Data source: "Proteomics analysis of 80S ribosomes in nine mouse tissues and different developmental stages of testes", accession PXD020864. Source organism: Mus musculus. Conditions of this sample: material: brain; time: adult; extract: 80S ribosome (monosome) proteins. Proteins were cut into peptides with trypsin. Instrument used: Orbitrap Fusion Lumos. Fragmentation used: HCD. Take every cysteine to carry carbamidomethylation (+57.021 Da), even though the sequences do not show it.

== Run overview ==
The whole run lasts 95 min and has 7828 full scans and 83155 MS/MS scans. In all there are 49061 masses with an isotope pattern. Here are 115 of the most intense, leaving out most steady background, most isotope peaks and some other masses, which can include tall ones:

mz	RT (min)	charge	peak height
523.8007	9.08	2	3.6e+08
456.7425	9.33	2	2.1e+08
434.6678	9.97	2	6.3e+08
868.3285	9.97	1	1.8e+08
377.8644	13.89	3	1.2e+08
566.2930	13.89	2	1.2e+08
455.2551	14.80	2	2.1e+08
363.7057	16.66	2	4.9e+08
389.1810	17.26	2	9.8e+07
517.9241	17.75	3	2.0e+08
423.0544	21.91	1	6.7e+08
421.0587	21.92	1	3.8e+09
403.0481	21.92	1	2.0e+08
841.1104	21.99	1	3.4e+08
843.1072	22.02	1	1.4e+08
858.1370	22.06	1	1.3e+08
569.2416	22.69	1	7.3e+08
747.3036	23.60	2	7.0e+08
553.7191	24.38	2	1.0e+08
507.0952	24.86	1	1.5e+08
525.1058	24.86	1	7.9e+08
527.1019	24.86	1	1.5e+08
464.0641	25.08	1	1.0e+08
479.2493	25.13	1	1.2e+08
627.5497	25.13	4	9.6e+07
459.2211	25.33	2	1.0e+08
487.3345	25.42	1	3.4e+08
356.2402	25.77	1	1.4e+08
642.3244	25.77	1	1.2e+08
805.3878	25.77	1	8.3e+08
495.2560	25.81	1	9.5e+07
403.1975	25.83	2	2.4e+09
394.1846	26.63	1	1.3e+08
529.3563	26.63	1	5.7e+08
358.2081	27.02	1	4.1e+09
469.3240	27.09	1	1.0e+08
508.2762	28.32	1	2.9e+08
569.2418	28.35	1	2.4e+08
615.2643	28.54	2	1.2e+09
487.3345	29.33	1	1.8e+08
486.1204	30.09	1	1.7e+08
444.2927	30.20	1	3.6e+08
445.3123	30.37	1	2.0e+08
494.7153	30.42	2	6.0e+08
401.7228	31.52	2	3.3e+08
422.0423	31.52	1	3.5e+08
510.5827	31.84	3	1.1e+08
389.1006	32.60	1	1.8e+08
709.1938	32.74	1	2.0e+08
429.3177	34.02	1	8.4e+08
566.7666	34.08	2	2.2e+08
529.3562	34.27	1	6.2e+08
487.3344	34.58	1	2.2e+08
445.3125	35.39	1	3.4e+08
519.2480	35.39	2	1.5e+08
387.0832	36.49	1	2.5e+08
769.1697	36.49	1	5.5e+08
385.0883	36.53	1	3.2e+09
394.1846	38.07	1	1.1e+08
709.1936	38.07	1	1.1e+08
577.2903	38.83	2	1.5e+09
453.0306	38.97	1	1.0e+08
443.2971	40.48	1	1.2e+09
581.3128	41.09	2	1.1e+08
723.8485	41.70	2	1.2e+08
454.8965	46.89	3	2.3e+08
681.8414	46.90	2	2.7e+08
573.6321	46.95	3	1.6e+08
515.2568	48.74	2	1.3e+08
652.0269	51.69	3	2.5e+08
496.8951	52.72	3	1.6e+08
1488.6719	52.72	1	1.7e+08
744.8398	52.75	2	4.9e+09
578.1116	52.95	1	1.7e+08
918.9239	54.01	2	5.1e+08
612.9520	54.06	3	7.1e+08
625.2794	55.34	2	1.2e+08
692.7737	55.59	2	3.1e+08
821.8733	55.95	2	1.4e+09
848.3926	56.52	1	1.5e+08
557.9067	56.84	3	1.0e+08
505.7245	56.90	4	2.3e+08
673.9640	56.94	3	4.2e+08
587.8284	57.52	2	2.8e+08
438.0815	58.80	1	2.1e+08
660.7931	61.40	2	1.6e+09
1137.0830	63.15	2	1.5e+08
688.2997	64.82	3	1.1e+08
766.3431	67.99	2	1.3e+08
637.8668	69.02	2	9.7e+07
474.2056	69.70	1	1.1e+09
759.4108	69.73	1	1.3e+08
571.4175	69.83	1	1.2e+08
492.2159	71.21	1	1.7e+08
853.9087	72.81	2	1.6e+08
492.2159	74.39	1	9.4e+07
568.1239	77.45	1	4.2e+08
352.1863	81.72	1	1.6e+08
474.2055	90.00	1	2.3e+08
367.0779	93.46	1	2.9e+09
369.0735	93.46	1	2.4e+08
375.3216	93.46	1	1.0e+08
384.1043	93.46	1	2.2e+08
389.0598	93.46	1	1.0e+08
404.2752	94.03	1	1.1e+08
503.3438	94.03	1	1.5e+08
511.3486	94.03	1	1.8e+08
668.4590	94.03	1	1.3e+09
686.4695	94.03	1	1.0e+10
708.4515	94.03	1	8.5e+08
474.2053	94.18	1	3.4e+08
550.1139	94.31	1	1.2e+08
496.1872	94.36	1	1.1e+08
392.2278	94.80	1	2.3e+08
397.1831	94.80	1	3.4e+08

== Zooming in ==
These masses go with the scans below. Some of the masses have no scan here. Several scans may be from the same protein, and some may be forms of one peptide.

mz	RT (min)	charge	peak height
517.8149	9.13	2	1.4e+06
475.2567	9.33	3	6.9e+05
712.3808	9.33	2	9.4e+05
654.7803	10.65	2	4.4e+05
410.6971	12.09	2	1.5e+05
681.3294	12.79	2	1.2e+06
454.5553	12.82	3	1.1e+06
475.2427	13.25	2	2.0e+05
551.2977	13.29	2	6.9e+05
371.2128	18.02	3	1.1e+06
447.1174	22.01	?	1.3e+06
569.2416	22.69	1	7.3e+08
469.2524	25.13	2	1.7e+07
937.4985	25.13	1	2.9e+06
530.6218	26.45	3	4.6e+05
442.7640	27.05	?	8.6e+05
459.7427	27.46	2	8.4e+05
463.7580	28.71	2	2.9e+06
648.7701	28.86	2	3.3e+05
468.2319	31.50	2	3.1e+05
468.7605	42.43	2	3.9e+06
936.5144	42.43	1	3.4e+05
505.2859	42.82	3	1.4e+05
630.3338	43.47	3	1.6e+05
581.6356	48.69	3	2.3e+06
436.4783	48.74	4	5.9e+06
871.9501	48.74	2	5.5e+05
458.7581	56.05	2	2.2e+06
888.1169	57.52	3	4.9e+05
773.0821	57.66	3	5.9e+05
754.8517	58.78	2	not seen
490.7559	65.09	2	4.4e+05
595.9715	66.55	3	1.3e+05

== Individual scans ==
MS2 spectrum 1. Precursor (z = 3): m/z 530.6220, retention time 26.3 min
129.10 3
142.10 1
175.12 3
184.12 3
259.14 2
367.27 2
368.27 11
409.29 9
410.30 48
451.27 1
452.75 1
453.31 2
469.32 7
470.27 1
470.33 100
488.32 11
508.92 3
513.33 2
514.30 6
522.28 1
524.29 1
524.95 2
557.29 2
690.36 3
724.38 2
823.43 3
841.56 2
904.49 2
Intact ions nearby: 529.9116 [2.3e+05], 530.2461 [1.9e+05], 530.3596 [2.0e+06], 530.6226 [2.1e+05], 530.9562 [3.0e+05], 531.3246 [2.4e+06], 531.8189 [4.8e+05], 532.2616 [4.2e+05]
Ions assigned:
m/z 129.10: y1-H2O
m/z 524.95: prec-NH3³⁺
m/z 557.29: b5
m/z 823.43: y7
Best hit: KAVEEPLNAFKESK
Assignment confidence: toss-up
Lower-ranked matches: MLRQCARWVLTR (long shot)
Protein: Leukocyte surface antigen CD47 (Cd47, A0A2R8W6P0), if the peptide is right

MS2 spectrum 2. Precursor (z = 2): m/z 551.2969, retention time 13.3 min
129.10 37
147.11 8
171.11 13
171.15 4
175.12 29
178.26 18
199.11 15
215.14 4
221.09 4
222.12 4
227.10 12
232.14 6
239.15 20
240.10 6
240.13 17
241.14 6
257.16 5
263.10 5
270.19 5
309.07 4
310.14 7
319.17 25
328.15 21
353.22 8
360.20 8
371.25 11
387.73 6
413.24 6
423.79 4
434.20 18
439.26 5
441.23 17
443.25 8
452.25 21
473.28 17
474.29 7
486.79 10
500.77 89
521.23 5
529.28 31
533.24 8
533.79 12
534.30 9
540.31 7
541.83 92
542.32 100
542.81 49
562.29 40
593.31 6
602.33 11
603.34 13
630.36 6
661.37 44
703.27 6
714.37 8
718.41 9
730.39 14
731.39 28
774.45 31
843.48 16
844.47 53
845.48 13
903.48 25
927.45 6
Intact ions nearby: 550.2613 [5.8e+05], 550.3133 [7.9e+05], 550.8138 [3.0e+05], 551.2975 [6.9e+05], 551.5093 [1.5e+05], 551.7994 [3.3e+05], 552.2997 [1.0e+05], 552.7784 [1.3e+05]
Ions assigned:
m/z 171.11: a2
m/z 175.12: y1
m/z 199.11: b2
m/z 310.14: b3-H2O
m/z 319.17: y3
m/z 328.15: b3
m/z 387.73: y7²⁺
m/z 413.24: a4
m/z 434.20: y4
m/z 439.26: int PELV
m/z 441.23: b4
m/z 443.25: y8-H2O²⁺
m/z 452.25: y8²⁺
m/z 500.77: y9²⁺
m/z 540.31: b5
m/z 562.29: y5
m/z 661.37: y6
m/z 774.45: y7
m/z 903.48: y8
Best hit: TPELVKDGSR
Assignment confidence: near certain
Lower-ranked matches: none
Protein: Reticulon-4 (Rtn4, Q99P72)

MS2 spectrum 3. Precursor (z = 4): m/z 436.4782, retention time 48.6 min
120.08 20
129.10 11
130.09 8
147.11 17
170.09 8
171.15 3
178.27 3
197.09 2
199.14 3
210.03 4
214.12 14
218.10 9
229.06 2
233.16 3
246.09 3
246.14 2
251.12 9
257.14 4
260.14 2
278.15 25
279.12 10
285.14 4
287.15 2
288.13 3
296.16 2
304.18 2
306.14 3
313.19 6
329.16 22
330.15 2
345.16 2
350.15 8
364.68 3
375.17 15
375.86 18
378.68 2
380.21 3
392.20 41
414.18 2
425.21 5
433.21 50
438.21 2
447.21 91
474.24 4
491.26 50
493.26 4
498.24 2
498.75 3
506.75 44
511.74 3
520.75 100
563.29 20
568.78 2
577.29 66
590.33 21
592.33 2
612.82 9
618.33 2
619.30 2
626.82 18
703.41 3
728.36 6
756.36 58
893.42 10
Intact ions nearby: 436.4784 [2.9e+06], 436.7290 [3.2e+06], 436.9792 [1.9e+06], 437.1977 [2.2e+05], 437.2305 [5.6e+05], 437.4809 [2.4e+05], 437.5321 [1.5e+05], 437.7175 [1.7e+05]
Ions assigned:
m/z 120.08: immonium F
m/z 129.10: y1-H2O
m/z 130.09: y1-NH3
m/z 147.11: y1
m/z 171.15: int VV-CO
m/z 199.14: int VV
m/z 214.12: int VN
m/z 218.10: int NM-CO
m/z 246.09: int NM
m/z 246.14: y4²⁺
m/z 257.14: int HF-CO
m/z 260.14: y2-H2O
m/z 278.15: y2
m/z 285.14: int HF
m/z 287.15: b2-NH3
m/z 304.18: b2
m/z 313.19: int VVN
m/z 345.16: int VNM
m/z 375.17: y3-NH3
m/z 378.68: b5²⁺
m/z 392.20: y3
m/z 433.21: b3
m/z 438.21: b6-H2O²⁺
m/z 447.21: b6²⁺
m/z 474.24: y4-NH3
m/z 491.26: y4
m/z 511.74: b7-H2O²⁺
m/z 520.75: b7²⁺
m/z 568.78: b8-NH3²⁺
m/z 577.29: b8²⁺
m/z 590.33: y5
m/z 619.30: b4
m/z 626.82: b9²⁺
m/z 703.41: y6
m/z 728.36: a5
m/z 756.36: b5
m/z 893.42: b6
Best hit: FREWHHFLVVNMK
Assignment confidence: near certain
Lower-ranked matches: none
Protein: Phosphatidylethanolamine-binding protein 1 (Pebp1, P70296)

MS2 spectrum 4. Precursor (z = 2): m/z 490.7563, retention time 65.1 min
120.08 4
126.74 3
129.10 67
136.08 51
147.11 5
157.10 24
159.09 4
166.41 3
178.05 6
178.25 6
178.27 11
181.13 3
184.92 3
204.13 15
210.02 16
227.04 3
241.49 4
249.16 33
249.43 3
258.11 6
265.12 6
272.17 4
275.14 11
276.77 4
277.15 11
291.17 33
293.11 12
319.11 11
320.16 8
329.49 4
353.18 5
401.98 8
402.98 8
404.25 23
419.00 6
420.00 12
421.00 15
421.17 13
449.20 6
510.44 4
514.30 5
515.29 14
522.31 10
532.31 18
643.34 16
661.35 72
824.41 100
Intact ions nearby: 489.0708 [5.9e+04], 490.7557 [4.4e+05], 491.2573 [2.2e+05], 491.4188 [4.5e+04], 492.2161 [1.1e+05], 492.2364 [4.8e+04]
Ions assigned:
m/z 129.10: a1
m/z 136.08: immonium Y
m/z 147.11: y1
m/z 157.10: b1
m/z 204.13: y2
m/z 258.11: int EQ
m/z 265.12: int YE-CO
m/z 291.17: y3
m/z 293.11: int YE
m/z 320.16: b2
m/z 404.25: y4
m/z 421.17: int YEQ
m/z 449.20: b3
m/z 514.30: y5-H2O
m/z 515.29: y5-NH3
m/z 532.31: y5
m/z 643.34: y6-H2O
m/z 661.35: y6
m/z 824.41: y7
Best hit: [+43.0058]-LYEQLSGK
Assignment confidence: very likely
Lower-ranked matches: none
Protein: Phosphatidylethanolamine-binding protein 1 (Pebp1, P70296)

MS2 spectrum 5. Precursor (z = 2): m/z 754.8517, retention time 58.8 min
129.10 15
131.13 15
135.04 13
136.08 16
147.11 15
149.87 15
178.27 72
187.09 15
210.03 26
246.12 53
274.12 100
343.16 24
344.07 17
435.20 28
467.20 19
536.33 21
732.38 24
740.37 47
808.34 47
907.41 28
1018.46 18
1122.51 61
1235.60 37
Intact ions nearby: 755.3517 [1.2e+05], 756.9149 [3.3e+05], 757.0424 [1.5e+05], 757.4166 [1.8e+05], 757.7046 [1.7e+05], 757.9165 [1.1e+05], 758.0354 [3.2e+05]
Ions assigned:
m/z 129.10: y1-H2O
m/z 147.11: y1
m/z 246.12: a2
m/z 274.12: b2
m/z 435.20: y3
m/z 907.41: y7
m/z 1122.51: y9
m/z 1235.60: y10
Best hit: SWLSQVCNVCQK
Assignment confidence: near certain
Lower-ranked matches: none
Protein: Kinase suppressor of Ras 1 (Ksr1, Q61097)

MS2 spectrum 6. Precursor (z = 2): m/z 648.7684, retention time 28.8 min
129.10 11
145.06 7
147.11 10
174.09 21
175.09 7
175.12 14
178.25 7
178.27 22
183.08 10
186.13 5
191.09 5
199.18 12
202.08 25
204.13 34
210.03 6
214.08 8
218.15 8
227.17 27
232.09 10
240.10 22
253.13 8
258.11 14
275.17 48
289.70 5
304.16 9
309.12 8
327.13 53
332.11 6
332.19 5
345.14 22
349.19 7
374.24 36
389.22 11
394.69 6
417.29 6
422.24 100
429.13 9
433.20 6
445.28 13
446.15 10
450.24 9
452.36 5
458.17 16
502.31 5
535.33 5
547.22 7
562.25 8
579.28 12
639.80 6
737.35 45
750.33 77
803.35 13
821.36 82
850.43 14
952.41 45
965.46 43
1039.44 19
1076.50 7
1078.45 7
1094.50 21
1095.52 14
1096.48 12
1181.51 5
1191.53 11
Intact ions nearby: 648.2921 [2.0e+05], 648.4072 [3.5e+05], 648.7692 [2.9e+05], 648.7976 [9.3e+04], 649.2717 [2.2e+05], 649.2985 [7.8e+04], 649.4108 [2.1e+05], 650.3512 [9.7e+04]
Ions assigned:
m/z 175.12: y1
m/z 183.08: b2-H2O
m/z 214.08: int SGS-H2O
m/z 232.09: int SGS
m/z 240.10: b3-H2O
m/z 258.11: b3
m/z 304.16: y2
m/z 327.13: b4-H2O
m/z 345.14: b4
m/z 433.20: y3
m/z 458.17: b5-H2O
m/z 547.22: b6
m/z 562.25: y4
m/z 750.33: y6
m/z 803.35: y7-H2O
m/z 821.36: y7
m/z 952.41: y8
m/z 1039.44: y9
m/z 1078.45: y10-H2O
m/z 1096.48: y10
Best hit: [+42.0106]-ASGSMATSEEER
Assignment confidence: near certain
Lower-ranked matches: none
Protein: cAMP-dependent protein kinase type I-alpha regulatory subunit (Prkar1a, Q9DBC7)
Apparently also in the isolation window: NSEDLSAETMAK (2+, m/z 648.29): y1 147.11, b2 202.08, y2 218.15, y3 349.19, b4 446.15, y4 450.24, y5 579.28, y7 737.35, y8 850.43, y9 965.46, y10 1094.50

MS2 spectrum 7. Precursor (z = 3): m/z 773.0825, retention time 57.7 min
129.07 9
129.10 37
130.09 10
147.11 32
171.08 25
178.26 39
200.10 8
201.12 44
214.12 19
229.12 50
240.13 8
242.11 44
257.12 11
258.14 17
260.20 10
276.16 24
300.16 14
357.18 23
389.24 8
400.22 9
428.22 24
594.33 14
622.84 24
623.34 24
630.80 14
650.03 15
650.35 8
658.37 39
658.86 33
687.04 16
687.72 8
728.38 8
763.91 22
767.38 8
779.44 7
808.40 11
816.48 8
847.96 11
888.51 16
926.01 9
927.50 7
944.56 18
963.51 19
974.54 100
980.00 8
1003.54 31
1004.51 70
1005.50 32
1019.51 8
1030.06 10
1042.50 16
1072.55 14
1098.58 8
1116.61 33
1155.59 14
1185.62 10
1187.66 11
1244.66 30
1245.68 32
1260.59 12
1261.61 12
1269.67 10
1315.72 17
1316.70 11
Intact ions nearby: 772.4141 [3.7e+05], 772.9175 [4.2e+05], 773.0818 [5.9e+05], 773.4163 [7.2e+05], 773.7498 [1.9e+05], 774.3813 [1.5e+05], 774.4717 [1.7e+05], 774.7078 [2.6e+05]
Ions assigned:
m/z 129.10: y1-H2O
m/z 130.09: y1-NH3
m/z 147.11: y1
m/z 171.08: b2
m/z 214.12: a3
m/z 242.11: b3
m/z 257.12: int GAQ
m/z 260.20: y2
m/z 623.34: y11²⁺
m/z 779.44: y14²⁺
m/z 808.40: y7
m/z 847.96: y15²⁺
m/z 888.51: y16-H2O²⁺
m/z 926.01: y17²⁺
m/z 974.54: y18²⁺
m/z 1004.51: y9
m/z 1030.06: y19-NH3²⁺
m/z 1072.55: b11
m/z 1185.62: b12
m/z 1245.68: y11
Best hit: [+42.0106]-AGAQPGVHALQLKPVCVSDSLK
Assignment confidence: near certain
Lower-ranked matches: none
Protein: 1-phosphatidylinositol 4,5-bisphosphate phosphodiesterase beta-1 (Plcb1, Q9Z1B3)

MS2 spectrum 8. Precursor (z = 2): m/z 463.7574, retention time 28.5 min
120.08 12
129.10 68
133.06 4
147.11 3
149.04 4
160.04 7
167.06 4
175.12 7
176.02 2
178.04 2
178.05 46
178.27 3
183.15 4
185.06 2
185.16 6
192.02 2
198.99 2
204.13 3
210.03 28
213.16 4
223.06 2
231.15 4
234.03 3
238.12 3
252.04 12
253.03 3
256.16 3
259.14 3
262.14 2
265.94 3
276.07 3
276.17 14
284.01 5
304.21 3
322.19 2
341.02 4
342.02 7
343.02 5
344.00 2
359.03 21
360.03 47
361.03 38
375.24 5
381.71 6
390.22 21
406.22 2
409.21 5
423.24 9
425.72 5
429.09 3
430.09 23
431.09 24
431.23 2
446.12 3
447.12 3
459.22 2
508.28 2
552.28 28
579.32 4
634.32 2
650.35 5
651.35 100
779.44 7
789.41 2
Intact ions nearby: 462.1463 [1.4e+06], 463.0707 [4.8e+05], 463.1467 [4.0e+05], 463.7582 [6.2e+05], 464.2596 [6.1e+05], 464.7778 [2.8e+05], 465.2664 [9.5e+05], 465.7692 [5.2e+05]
Ions assigned:
m/z 120.08: immonium F
m/z 175.12: y1
m/z 259.14: b2-NH3
m/z 276.17: b2
m/z 322.19: y2
m/z 375.24: b3
m/z 381.71: y6-NH3²⁺
m/z 390.22: y6²⁺
m/z 423.24: y3
m/z 552.28: y4
m/z 634.32: y5-NH3
m/z 651.35: y5
m/z 779.44: y6
Best hit: FKVETFR
Assignment confidence: near certain
Lower-ranked matches: none
Protein: Phosphatidylethanolamine-binding protein 1 (Pebp1, P70296)

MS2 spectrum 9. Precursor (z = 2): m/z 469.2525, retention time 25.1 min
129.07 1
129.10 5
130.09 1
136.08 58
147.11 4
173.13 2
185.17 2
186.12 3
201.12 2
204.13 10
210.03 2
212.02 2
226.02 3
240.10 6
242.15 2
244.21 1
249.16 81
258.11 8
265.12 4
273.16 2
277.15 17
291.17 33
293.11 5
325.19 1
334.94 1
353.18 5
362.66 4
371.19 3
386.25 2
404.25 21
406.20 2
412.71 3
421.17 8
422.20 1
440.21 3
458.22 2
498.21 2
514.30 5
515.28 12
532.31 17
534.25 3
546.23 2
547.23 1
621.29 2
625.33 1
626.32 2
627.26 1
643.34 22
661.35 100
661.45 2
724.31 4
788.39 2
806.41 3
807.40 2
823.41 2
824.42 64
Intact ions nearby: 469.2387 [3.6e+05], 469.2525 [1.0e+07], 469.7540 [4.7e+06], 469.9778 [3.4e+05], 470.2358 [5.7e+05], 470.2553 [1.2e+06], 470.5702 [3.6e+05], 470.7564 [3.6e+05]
Against scan 4, this peptide measures about 43.01 Da lighter. Recurring here: scan 4's y1, y2, y3, y4, y5, y6 and y7. Moved by the same mass: scan 4's b2 to 277.15, b3 to 406.20.
Ions assigned:
m/z 129.10: y1-H2O
m/z 130.09: y1-NH3
m/z 136.08: immonium Y
m/z 147.11: y1
m/z 173.13: int LS-CO
m/z 186.12: y2-H2O
m/z 201.12: int LS
m/z 204.13: y2
m/z 240.10: int EQ-H2O
m/z 242.15: int QL
m/z 249.16: a2
m/z 258.11: int EQ
m/z 265.12: int YE-CO
m/z 273.16: y3-H2O
m/z 277.15: b2
m/z 291.17: y3
m/z 293.11: int YE
m/z 353.18: int EQL-H2O
m/z 371.19: int EQL
m/z 404.25: y4
m/z 406.20: b3
m/z 412.71: y7²⁺
m/z 421.17: int YEQ
m/z 458.22: int EQLS
m/z 514.30: y5-H2O
m/z 515.28: y5-NH3
m/z 532.31: y5
m/z 534.25: b4
m/z 643.34: y6-H2O
m/z 661.35: y6
m/z 806.41: y7-H2O
m/z 824.42: y7
Best hit: LYEQLSGK
Assignment confidence: near certain
Lower-ranked matches: none
Protein: Phosphatidylethanolamine-binding protein 1 (Pebp1, P70296)

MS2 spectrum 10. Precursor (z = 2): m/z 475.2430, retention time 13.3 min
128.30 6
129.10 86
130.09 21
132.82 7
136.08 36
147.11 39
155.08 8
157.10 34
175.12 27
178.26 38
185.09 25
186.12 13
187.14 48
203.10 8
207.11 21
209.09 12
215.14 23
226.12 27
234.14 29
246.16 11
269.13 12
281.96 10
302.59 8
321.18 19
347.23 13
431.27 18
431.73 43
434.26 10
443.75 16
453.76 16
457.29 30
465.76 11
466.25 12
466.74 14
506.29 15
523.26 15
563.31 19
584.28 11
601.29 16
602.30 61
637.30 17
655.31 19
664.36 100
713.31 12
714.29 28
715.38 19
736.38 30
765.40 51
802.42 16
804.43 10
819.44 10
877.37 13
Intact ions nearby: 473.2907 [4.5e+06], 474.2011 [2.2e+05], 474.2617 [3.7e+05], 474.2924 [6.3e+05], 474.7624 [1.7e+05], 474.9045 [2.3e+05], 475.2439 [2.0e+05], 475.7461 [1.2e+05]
Ions assigned:
m/z 129.10: y1-H2O
m/z 130.09: y1-NH3
m/z 147.11: y1
m/z 157.10: a2
m/z 185.09: b2
m/z 234.14: y2
m/z 321.18: y3
m/z 431.73: y8²⁺
m/z 434.26: y4
m/z 563.31: y5
m/z 664.36: y6
m/z 765.40: y7
Best hit: SPTTELSSK
Assignment confidence: near certain
Lower-ranked matches: none
Protein: WAS/WASL-interacting protein family member 3 (Wipf3, P0C7L0)

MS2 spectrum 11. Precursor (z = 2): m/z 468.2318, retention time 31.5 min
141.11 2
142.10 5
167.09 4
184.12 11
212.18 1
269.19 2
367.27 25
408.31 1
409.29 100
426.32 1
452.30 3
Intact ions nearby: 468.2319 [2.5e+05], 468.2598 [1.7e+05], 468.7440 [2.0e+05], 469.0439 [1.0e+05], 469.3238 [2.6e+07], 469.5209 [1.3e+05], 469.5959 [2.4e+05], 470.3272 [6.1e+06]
Ions assigned: none
Best hit: SSLAWESR
Assignment confidence: toss-up
Lower-ranked matches: none
Protein: Chondroitin sulfate proteoglycan 5 (Cspg5, Q71M36), if the peptide is right

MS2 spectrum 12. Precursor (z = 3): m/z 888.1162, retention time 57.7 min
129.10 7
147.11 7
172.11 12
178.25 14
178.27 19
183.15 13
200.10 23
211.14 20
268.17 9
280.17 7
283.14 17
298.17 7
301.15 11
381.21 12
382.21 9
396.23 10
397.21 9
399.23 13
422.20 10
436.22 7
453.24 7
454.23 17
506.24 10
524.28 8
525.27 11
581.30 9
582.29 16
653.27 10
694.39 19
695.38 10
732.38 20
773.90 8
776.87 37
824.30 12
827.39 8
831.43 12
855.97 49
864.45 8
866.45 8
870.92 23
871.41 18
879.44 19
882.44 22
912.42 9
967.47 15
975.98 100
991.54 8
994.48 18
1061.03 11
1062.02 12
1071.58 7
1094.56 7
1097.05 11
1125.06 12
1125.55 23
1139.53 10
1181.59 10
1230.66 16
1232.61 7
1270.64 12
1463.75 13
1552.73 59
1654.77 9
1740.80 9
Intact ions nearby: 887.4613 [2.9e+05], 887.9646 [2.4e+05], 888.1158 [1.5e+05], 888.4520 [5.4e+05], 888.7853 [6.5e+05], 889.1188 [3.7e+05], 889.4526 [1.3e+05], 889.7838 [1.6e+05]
Ions assigned:
m/z 129.10: y1-H2O
m/z 147.11: y1
m/z 172.11: a2
m/z 183.15: int LP-CO
m/z 200.10: b2
m/z 211.14: int LP
m/z 268.17: int GLP
m/z 283.14: b3-H2O
m/z 298.17: int PIS
m/z 301.15: b3
m/z 396.23: b4-H2O
m/z 397.21: b4-NH3
m/z 422.20: y4
m/z 453.24: b5-H2O
m/z 454.23: b5-NH3
m/z 524.28: b6-H2O
m/z 525.27: b6-NH3
m/z 581.30: b7-H2O
m/z 582.29: b7-NH3
m/z 653.27: y6
m/z 694.39: b8-H2O
m/z 776.87: y14²⁺
m/z 827.39: y15²⁺
m/z 882.44: prec-NH3³⁺
m/z 967.47: y18-NH3²⁺
m/z 975.98: y18²⁺
m/z 991.54: b11-H2O
m/z 994.48: y9
m/z 1061.03: y20²⁺
m/z 1125.06: y22²⁺
m/z 1125.55: y22²⁺ M+1
m/z 1181.59: y23²⁺
m/z 1552.73: y14
m/z 1740.80: y16
Best hit: QATLGAGLPISTPCTTVNKVCASGMK
Assignment confidence: very likely
Lower-ranked matches: none
Protein: Acetyl-CoA acetyltransferase, mitochondrial (Acat1, Q8QZT1)

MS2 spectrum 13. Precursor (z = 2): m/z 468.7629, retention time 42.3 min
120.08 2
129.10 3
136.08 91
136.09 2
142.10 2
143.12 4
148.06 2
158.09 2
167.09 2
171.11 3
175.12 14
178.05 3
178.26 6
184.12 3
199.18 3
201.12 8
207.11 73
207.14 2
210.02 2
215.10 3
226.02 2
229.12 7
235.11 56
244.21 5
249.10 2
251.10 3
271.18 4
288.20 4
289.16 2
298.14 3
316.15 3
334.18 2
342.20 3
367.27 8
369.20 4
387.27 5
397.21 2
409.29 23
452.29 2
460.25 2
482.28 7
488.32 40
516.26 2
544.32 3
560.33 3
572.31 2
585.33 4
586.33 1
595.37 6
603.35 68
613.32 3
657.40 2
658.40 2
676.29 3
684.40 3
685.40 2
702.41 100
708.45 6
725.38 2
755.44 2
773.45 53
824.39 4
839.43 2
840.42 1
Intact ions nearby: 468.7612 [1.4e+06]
Ions assigned:
m/z 136.08: immonium Y
m/z 143.12: int AV-CO
m/z 158.09: y1-NH3
m/z 171.11: int AV
m/z 175.12: y1
m/z 201.12: int TV
m/z 207.11: a2
m/z 215.10: int VD
m/z 235.11: b2
m/z 271.18: y2-NH3
m/z 288.20: y2
m/z 298.14: int VDT-H2O
m/z 316.15: int VDT
m/z 334.18: b3
m/z 387.27: y3
m/z 488.32: y4
m/z 585.33: y5-H2O
m/z 603.35: y5
m/z 684.40: y6-H2O
m/z 702.41: y6
m/z 755.44: y7-H2O
m/z 773.45: y7
Best hit: YAVDTVLR
Assignment confidence: near certain
Lower-ranked matches: none
Protein: Brevican core protein (Bcan, Q61361)

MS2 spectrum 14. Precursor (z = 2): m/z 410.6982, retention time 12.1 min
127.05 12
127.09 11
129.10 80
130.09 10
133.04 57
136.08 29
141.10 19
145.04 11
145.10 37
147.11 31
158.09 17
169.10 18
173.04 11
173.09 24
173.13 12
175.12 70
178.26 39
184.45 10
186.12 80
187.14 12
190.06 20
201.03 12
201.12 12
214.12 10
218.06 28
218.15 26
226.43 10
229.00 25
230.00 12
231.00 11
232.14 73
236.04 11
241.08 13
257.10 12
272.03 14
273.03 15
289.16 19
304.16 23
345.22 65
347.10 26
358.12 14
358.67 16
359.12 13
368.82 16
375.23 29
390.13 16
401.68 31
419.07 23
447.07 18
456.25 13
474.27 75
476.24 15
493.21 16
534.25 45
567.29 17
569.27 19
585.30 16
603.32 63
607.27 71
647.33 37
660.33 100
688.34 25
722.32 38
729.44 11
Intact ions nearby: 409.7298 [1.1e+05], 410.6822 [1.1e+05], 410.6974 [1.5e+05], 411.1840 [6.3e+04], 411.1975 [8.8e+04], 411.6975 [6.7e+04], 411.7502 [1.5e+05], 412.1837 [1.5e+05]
Ions assigned: none
Best hit: no peptide assigned

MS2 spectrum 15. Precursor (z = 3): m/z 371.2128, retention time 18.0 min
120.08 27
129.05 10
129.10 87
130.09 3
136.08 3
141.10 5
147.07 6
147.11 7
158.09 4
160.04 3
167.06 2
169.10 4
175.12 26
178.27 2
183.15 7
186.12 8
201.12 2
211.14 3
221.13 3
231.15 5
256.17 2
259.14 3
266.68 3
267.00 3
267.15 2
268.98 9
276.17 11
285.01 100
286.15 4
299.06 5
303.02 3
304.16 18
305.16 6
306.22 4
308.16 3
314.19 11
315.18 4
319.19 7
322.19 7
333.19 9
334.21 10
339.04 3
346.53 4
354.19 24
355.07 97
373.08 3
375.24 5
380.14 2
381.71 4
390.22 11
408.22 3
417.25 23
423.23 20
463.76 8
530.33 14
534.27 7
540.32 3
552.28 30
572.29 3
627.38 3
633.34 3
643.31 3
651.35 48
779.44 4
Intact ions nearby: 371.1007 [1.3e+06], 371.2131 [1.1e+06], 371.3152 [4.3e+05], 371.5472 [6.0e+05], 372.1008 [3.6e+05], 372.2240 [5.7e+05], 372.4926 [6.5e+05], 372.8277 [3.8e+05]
Compared with scan 8, this peptide measures about 185.12 Da heavier. The peaks in common include scan 8's y1, y2, y3, y4, y5, y6 and y6²⁺.
Ions assigned:
m/z 120.08: immonium F
m/z 158.09: y1-NH3
m/z 169.10: b2-NH3
m/z 175.12: y1
m/z 186.12: b2
m/z 231.15: b4²⁺
m/z 305.16: y2-NH3
m/z 315.18: b3-H2O
m/z 322.19: y2
m/z 375.24: int FKV
m/z 381.71: y6-NH3²⁺
m/z 390.22: y6²⁺
m/z 423.23: y3
m/z 463.76: y7²⁺
m/z 534.27: y4-H2O
m/z 552.28: y4
m/z 633.34: y5-H2O
m/z 651.35: y5
m/z 779.44: y6
Best hit: GKFKVETFR
Assignment confidence: near certain
Lower-ranked matches: none
Protein: Phosphatidylethanolamine-binding protein 1 (Pebp1, P70296)

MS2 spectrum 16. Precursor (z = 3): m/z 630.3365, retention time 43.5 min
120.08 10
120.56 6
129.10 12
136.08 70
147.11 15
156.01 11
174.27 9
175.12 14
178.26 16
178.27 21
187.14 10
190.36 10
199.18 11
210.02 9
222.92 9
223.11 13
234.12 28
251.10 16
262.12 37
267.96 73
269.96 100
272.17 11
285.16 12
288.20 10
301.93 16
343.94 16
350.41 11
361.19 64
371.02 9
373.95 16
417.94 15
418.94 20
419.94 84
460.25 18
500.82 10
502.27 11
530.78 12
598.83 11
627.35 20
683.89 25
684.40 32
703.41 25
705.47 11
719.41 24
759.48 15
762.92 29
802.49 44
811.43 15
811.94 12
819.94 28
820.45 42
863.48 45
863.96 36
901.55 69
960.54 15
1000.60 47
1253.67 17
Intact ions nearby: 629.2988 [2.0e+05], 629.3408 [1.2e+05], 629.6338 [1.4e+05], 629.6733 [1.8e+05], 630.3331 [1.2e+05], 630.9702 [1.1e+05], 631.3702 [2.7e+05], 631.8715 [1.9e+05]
Ions assigned:
m/z 136.08: immonium Y
m/z 175.12: y1
m/z 223.11: a2
m/z 251.10: b2
m/z 288.20: y2
m/z 598.83: y10²⁺
m/z 627.35: y11²⁺
m/z 683.89: y12²⁺
m/z 684.40: y12²⁺ M+1
m/z 719.41: y13²⁺
m/z 759.48: y6
m/z 762.92: y14²⁺
m/z 811.43: y15-NH3²⁺
m/z 819.94: y15²⁺
m/z 820.45: y15²⁺ M+1
m/z 863.48: y16²⁺
m/z 960.54: y8
m/z 1253.67: y11
Best hit: YSNSALGHVNSTIKELR
Assignment confidence: near certain
Lower-ranked matches: none
Protein: Reticulon-4 (Rtn4, Q99P72)

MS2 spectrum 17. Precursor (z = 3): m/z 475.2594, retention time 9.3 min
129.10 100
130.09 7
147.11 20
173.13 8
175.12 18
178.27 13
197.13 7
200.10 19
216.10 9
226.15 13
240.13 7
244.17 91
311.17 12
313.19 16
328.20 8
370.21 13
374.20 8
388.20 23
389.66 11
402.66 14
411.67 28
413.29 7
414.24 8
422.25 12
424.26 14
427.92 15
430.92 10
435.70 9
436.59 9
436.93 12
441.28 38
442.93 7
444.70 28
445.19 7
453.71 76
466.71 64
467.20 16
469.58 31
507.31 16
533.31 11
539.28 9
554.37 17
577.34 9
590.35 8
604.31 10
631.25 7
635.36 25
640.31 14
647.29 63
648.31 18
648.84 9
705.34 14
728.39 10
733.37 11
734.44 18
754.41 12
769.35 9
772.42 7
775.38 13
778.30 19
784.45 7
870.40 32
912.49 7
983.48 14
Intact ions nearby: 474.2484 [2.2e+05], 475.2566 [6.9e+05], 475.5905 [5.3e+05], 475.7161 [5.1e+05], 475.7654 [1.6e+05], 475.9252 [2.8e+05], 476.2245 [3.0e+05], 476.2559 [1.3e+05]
Ions assigned:
m/z 129.10: y1-H2O
m/z 130.09: y1-NH3
m/z 147.11: y1
m/z 226.15: y2-H2O
m/z 244.17: y2
m/z 311.17: b3-NH3
m/z 313.19: y3-H3PO4
m/z 328.20: b3
m/z 413.29: a4
m/z 414.24: y4-H3PO4
m/z 424.26: b4-NH3
m/z 435.70: y7²⁺
m/z 441.28: b4
m/z 469.58: prec-NH3³⁺
m/z 507.31: b9²⁺
m/z 554.37: b5
m/z 590.35: b11-H3PO4²⁺
m/z 604.31: y10-NH3²⁺
m/z 640.31: y5
m/z 769.35: y6
m/z 772.42: y7-H3PO4
m/z 784.45: b7
m/z 870.40: y7
m/z 983.48: y8
Best hit: KAQIITEKTS[+79.9663]PK
Assignment confidence: very likely
Lower-ranked matches: none
Protein: Reticulon-4 (Rtn4, Q99P72)

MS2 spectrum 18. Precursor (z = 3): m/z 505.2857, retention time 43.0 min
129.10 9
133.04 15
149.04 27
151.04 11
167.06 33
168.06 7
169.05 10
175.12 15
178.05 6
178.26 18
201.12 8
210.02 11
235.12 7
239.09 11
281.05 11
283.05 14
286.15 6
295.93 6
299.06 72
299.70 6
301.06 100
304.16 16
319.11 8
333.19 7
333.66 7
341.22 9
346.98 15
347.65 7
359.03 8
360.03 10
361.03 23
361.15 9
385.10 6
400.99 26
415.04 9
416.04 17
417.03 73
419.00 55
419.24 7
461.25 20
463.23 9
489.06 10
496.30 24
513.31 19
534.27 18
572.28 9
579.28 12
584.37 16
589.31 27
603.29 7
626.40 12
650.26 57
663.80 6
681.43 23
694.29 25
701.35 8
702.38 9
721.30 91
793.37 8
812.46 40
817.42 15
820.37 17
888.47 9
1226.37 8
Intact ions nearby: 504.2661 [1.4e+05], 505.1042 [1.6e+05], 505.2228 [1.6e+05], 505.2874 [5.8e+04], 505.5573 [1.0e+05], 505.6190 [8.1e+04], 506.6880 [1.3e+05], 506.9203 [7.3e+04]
Ions assigned:
m/z 175.12: y1
m/z 286.15: y5-H2O²⁺
m/z 333.19: y3
m/z 461.25: y4
m/z 513.31: b5
m/z 572.28: y5-NH3
m/z 589.31: y5
m/z 626.40: b6
m/z 702.38: y6
m/z 812.46: b8
m/z 817.42: y7
m/z 888.47: y8
Best hit: GR[+28.0313]SALLADIQQGTR
Assignment confidence: very likely
Lower-ranked matches: none
Protein: WAS/WASL-interacting protein family member 3 (Wipf3, P0C7L0)

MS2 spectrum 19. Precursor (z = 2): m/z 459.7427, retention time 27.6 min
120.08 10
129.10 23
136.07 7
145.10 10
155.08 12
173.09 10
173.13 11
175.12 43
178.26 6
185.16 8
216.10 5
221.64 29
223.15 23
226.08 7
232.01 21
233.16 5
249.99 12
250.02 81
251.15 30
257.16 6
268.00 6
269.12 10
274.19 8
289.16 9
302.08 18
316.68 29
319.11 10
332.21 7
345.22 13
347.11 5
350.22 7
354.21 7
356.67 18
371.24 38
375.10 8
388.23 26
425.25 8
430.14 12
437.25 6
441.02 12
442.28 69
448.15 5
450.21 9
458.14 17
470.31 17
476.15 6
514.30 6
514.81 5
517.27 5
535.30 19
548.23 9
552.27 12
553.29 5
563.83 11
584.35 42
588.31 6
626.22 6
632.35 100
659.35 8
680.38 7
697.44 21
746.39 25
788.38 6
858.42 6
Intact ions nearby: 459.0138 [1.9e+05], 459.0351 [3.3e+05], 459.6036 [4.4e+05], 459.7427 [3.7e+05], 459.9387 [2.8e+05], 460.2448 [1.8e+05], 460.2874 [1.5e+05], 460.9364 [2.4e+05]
Ions assigned:
m/z 120.08: immonium F
m/z 145.10: a2
m/z 155.08: b2-H2O
m/z 173.09: b2
m/z 175.12: y1
m/z 269.12: b3-H2O
m/z 289.16: y2
m/z 316.68: y5²⁺
m/z 388.23: y3
m/z 535.30: y4
m/z 632.35: y5
m/z 746.39: y6
Best hit: ATNPFVNR
Assignment confidence: near certain
Lower-ranked matches: none
Protein: Reticulon-4 (Rtn4, Q99P72)
Apparently also in the isolation window: HLVSDKLNVPVR (3+, m/z 459.61): b2 251.15, y2 274.19, b3 350.22, y3 371.24, y4 470.31, b5 552.27, y5 584.35, b6 680.38, y6 697.44

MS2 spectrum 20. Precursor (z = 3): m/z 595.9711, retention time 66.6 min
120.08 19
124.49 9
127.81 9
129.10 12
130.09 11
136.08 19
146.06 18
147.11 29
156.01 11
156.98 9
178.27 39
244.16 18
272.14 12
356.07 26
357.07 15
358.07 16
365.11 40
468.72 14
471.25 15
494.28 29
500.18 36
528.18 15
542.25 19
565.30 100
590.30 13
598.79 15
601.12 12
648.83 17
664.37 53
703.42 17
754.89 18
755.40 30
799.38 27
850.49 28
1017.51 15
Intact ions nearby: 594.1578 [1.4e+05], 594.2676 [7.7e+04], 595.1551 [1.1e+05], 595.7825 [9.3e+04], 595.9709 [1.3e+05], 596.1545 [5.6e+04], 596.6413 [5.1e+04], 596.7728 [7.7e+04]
Relative to scan 3, this peptide measures about 43.01 Da heavier. The peaks in common include that scan's y1 and y6. Moved by the same mass, divided by the ion's charge: that scan's b5 to 799.38, b6²⁺ to 468.72, b7²⁺ to 542.25, b8²⁺ to 598.79.
Ions assigned:
m/z 120.08: immonium F
m/z 129.10: y1-H2O
m/z 130.09: y1-NH3
m/z 147.11: y1
m/z 468.72: b6²⁺
m/z 494.28: y8²⁺
m/z 542.25: b7²⁺
m/z 590.30: prec-NH3³⁺
m/z 598.79: b8²⁺
m/z 703.42: y6
m/z 754.89: b11²⁺
m/z 799.38: b5
m/z 850.49: y7
Best hit: [+43.0058]-FREWHHFLVVNMK
Assignment confidence: toss-up
Lower-ranked matches: none
Protein: Phosphatidylethanolamine-binding protein 1 (Pebp1, P70296), if the peptide is right

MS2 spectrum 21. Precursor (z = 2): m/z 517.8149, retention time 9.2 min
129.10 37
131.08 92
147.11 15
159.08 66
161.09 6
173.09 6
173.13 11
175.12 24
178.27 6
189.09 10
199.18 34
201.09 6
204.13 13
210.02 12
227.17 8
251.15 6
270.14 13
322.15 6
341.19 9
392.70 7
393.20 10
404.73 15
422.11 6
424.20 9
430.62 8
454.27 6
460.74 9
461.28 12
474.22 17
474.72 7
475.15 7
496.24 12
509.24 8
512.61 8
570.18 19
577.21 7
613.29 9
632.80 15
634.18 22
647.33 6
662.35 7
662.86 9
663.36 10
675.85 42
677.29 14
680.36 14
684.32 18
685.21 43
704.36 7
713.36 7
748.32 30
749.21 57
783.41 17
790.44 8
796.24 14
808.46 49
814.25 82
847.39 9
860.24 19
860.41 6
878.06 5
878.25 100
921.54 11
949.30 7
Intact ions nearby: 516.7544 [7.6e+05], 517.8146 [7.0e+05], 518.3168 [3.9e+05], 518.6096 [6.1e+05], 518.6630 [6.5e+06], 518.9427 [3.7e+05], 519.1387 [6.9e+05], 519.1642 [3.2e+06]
Ions assigned:
m/z 129.10: y1-H2O
m/z 147.11: y1
m/z 199.18: a2
m/z 227.17: b2
m/z 404.73: y6²⁺
m/z 461.28: y7²⁺
m/z 662.35: y5-H2O
m/z 680.36: y5
m/z 790.44: y6-H2O
m/z 808.46: y6
m/z 921.54: y7
Best hit: IIKEKFEK
Assignment confidence: very likely
Lower-ranked matches: none
Protein: V-type proton ATPase subunit D (Atp6v1d, P57746)

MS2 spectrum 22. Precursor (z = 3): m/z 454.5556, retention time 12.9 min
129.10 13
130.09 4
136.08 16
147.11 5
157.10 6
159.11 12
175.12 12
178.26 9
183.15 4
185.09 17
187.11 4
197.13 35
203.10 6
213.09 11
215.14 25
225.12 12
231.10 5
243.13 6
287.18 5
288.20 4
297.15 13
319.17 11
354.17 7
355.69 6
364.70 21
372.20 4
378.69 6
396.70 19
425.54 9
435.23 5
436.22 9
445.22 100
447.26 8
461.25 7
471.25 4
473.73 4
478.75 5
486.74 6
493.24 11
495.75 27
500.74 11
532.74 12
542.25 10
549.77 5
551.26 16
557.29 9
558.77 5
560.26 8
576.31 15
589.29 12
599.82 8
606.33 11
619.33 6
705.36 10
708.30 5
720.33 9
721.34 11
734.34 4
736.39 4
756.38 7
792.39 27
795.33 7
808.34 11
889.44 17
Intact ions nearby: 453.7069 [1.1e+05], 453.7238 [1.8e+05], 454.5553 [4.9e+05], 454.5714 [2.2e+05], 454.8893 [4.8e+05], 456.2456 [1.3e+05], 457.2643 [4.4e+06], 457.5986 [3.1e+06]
Ions assigned:
m/z 157.10: int PS-CO
m/z 175.12: y1
m/z 185.09: int PS
m/z 203.10: int ET-CO
m/z 213.09: int ET-H2O
m/z 215.14: a2
m/z 225.12: b2-H2O
m/z 231.10: int ET
m/z 243.13: b2
m/z 319.17: y3
m/z 354.17: b3-H2O
m/z 396.70: y7²⁺
m/z 436.22: y8-H2O²⁺
m/z 445.22: y8²⁺
m/z 447.26: y4
m/z 486.74: y9-H2O²⁺
m/z 495.75: y9²⁺
m/z 551.26: y10-H2O²⁺
m/z 560.26: y10²⁺
m/z 576.31: y5
m/z 705.36: y6
m/z 792.39: y7
m/z 889.44: y8
Best hit: ELETPSEEKSGR
Assignment confidence: near certain
Lower-ranked matches: none
Protein: Brevican core protein (Bcan, Q61361)

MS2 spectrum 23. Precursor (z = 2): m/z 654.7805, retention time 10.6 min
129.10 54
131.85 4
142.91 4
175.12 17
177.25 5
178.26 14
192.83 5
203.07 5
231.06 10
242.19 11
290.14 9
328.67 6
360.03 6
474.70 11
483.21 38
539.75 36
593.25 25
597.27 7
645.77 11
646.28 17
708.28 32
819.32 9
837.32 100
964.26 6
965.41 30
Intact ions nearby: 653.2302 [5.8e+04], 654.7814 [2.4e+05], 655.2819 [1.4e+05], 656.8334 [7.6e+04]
Ions assigned:
m/z 175.12: y1
m/z 203.07: a2
m/z 231.06: b2
m/z 242.19: int LK
m/z 290.14: y2
m/z 474.70: y8-NH3²⁺
m/z 483.21: y8²⁺
m/z 539.75: y9²⁺
m/z 593.25: y5
m/z 597.27: y10²⁺
m/z 645.77: prec-H2O²⁺
m/z 646.28: prec-NH3²⁺
m/z 708.28: y6
m/z 819.32: y7-H2O
m/z 837.32: y7
m/z 965.41: y8
Best hit: DDLKEDSSEDR
Assignment confidence: near certain
Lower-ranked matches: none
Protein: Brevican core protein (Bcan, Q61361)

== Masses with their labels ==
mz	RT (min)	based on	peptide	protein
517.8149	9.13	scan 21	IIKEKFEK	Atp6v1d
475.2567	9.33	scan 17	KAQIITEKTS[+79.9663]PK	Rtn4
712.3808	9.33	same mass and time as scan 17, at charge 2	KAQIITEKTS[+79.9663]PK	Rtn4
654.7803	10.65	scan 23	DDLKEDSSEDR	Bcan
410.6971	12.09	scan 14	unassigned	-
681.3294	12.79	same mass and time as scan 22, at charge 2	ELETPSEEKSGR	Bcan
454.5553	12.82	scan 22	ELETPSEEKSGR	Bcan
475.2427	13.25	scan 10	SPTTELSSK	Wipf3
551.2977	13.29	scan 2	TPELVKDGSR	Rtn4
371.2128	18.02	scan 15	GKFKVETFR	Pebp1
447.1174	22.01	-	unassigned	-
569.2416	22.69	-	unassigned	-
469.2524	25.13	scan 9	LYEQLSGK	Pebp1
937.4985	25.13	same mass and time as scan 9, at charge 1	LYEQLSGK	Pebp1
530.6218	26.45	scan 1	KAVEEPLNAFKESK (uncertain)	Cd47, if the peptide is right
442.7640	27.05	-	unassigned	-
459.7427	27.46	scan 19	ATNPFVNR	Rtn4
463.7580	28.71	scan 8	FKVETFR	Pebp1
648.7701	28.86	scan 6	[+42.0106]-ASGSMATSEEER	Prkar1a
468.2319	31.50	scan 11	SSLAWESR (uncertain)	Cspg5, if the peptide is right
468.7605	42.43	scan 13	YAVDTVLR	Bcan
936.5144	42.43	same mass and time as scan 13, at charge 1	YAVDTVLR	Bcan
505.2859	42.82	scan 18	GR[+28.0313]SALLADIQQGTR	Wipf3
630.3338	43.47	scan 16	YSNSALGHVNSTIKELR	Rtn4
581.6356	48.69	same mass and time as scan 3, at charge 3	FREWHHFLVVNMK	Pebp1
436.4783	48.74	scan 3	FREWHHFLVVNMK	Pebp1
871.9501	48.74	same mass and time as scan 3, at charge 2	FREWHHFLVVNMK	Pebp1
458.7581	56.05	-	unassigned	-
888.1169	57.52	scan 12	QATLGAGLPISTPCTTVNKVCASGMK	Acat1
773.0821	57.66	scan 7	[+42.0106]-AGAQPGVHALQLKPVCVSDSLK	Plcb1
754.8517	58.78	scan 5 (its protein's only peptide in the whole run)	SWLSQVCNVCQK	Ksr1 (rests on one peptide)
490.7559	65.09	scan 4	[+43.0058]-LYEQLSGK	Pebp1
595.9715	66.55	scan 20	[+43.0058]-FREWHHFLVVNMK (uncertain)	Pebp1, if the peptide is right

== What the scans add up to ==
- Scans 2, 16, 17 and 19: 4 peptides of Reticulon-4 (Rtn4, Q99P72). These scans cover residues 264-271, 430-439, 480-491 and 1061-1077 of its 1162 residues.
- Scans 3, 4, 8, 9 and 15: 4 peptides of Phosphatidylethanolamine-binding protein 1 (Pebp1, P70296). These scans cover residues 81-93, 147-155 and 180-187 of its 187 residues. Scan 20 may belong here too.
- Scans 10 and 18: 2 peptides of WAS/WASL-interacting protein family member 3 (Wipf3, P0C7L0). These scans cover residues 56-69 and 392-400 of its 485 residues.
- Scans 13, 22 and 23: 3 peptides of Brevican core protein (Bcan, Q61361). These scans cover residues 23-33, 582-593 and 810-817 of its 883 residues.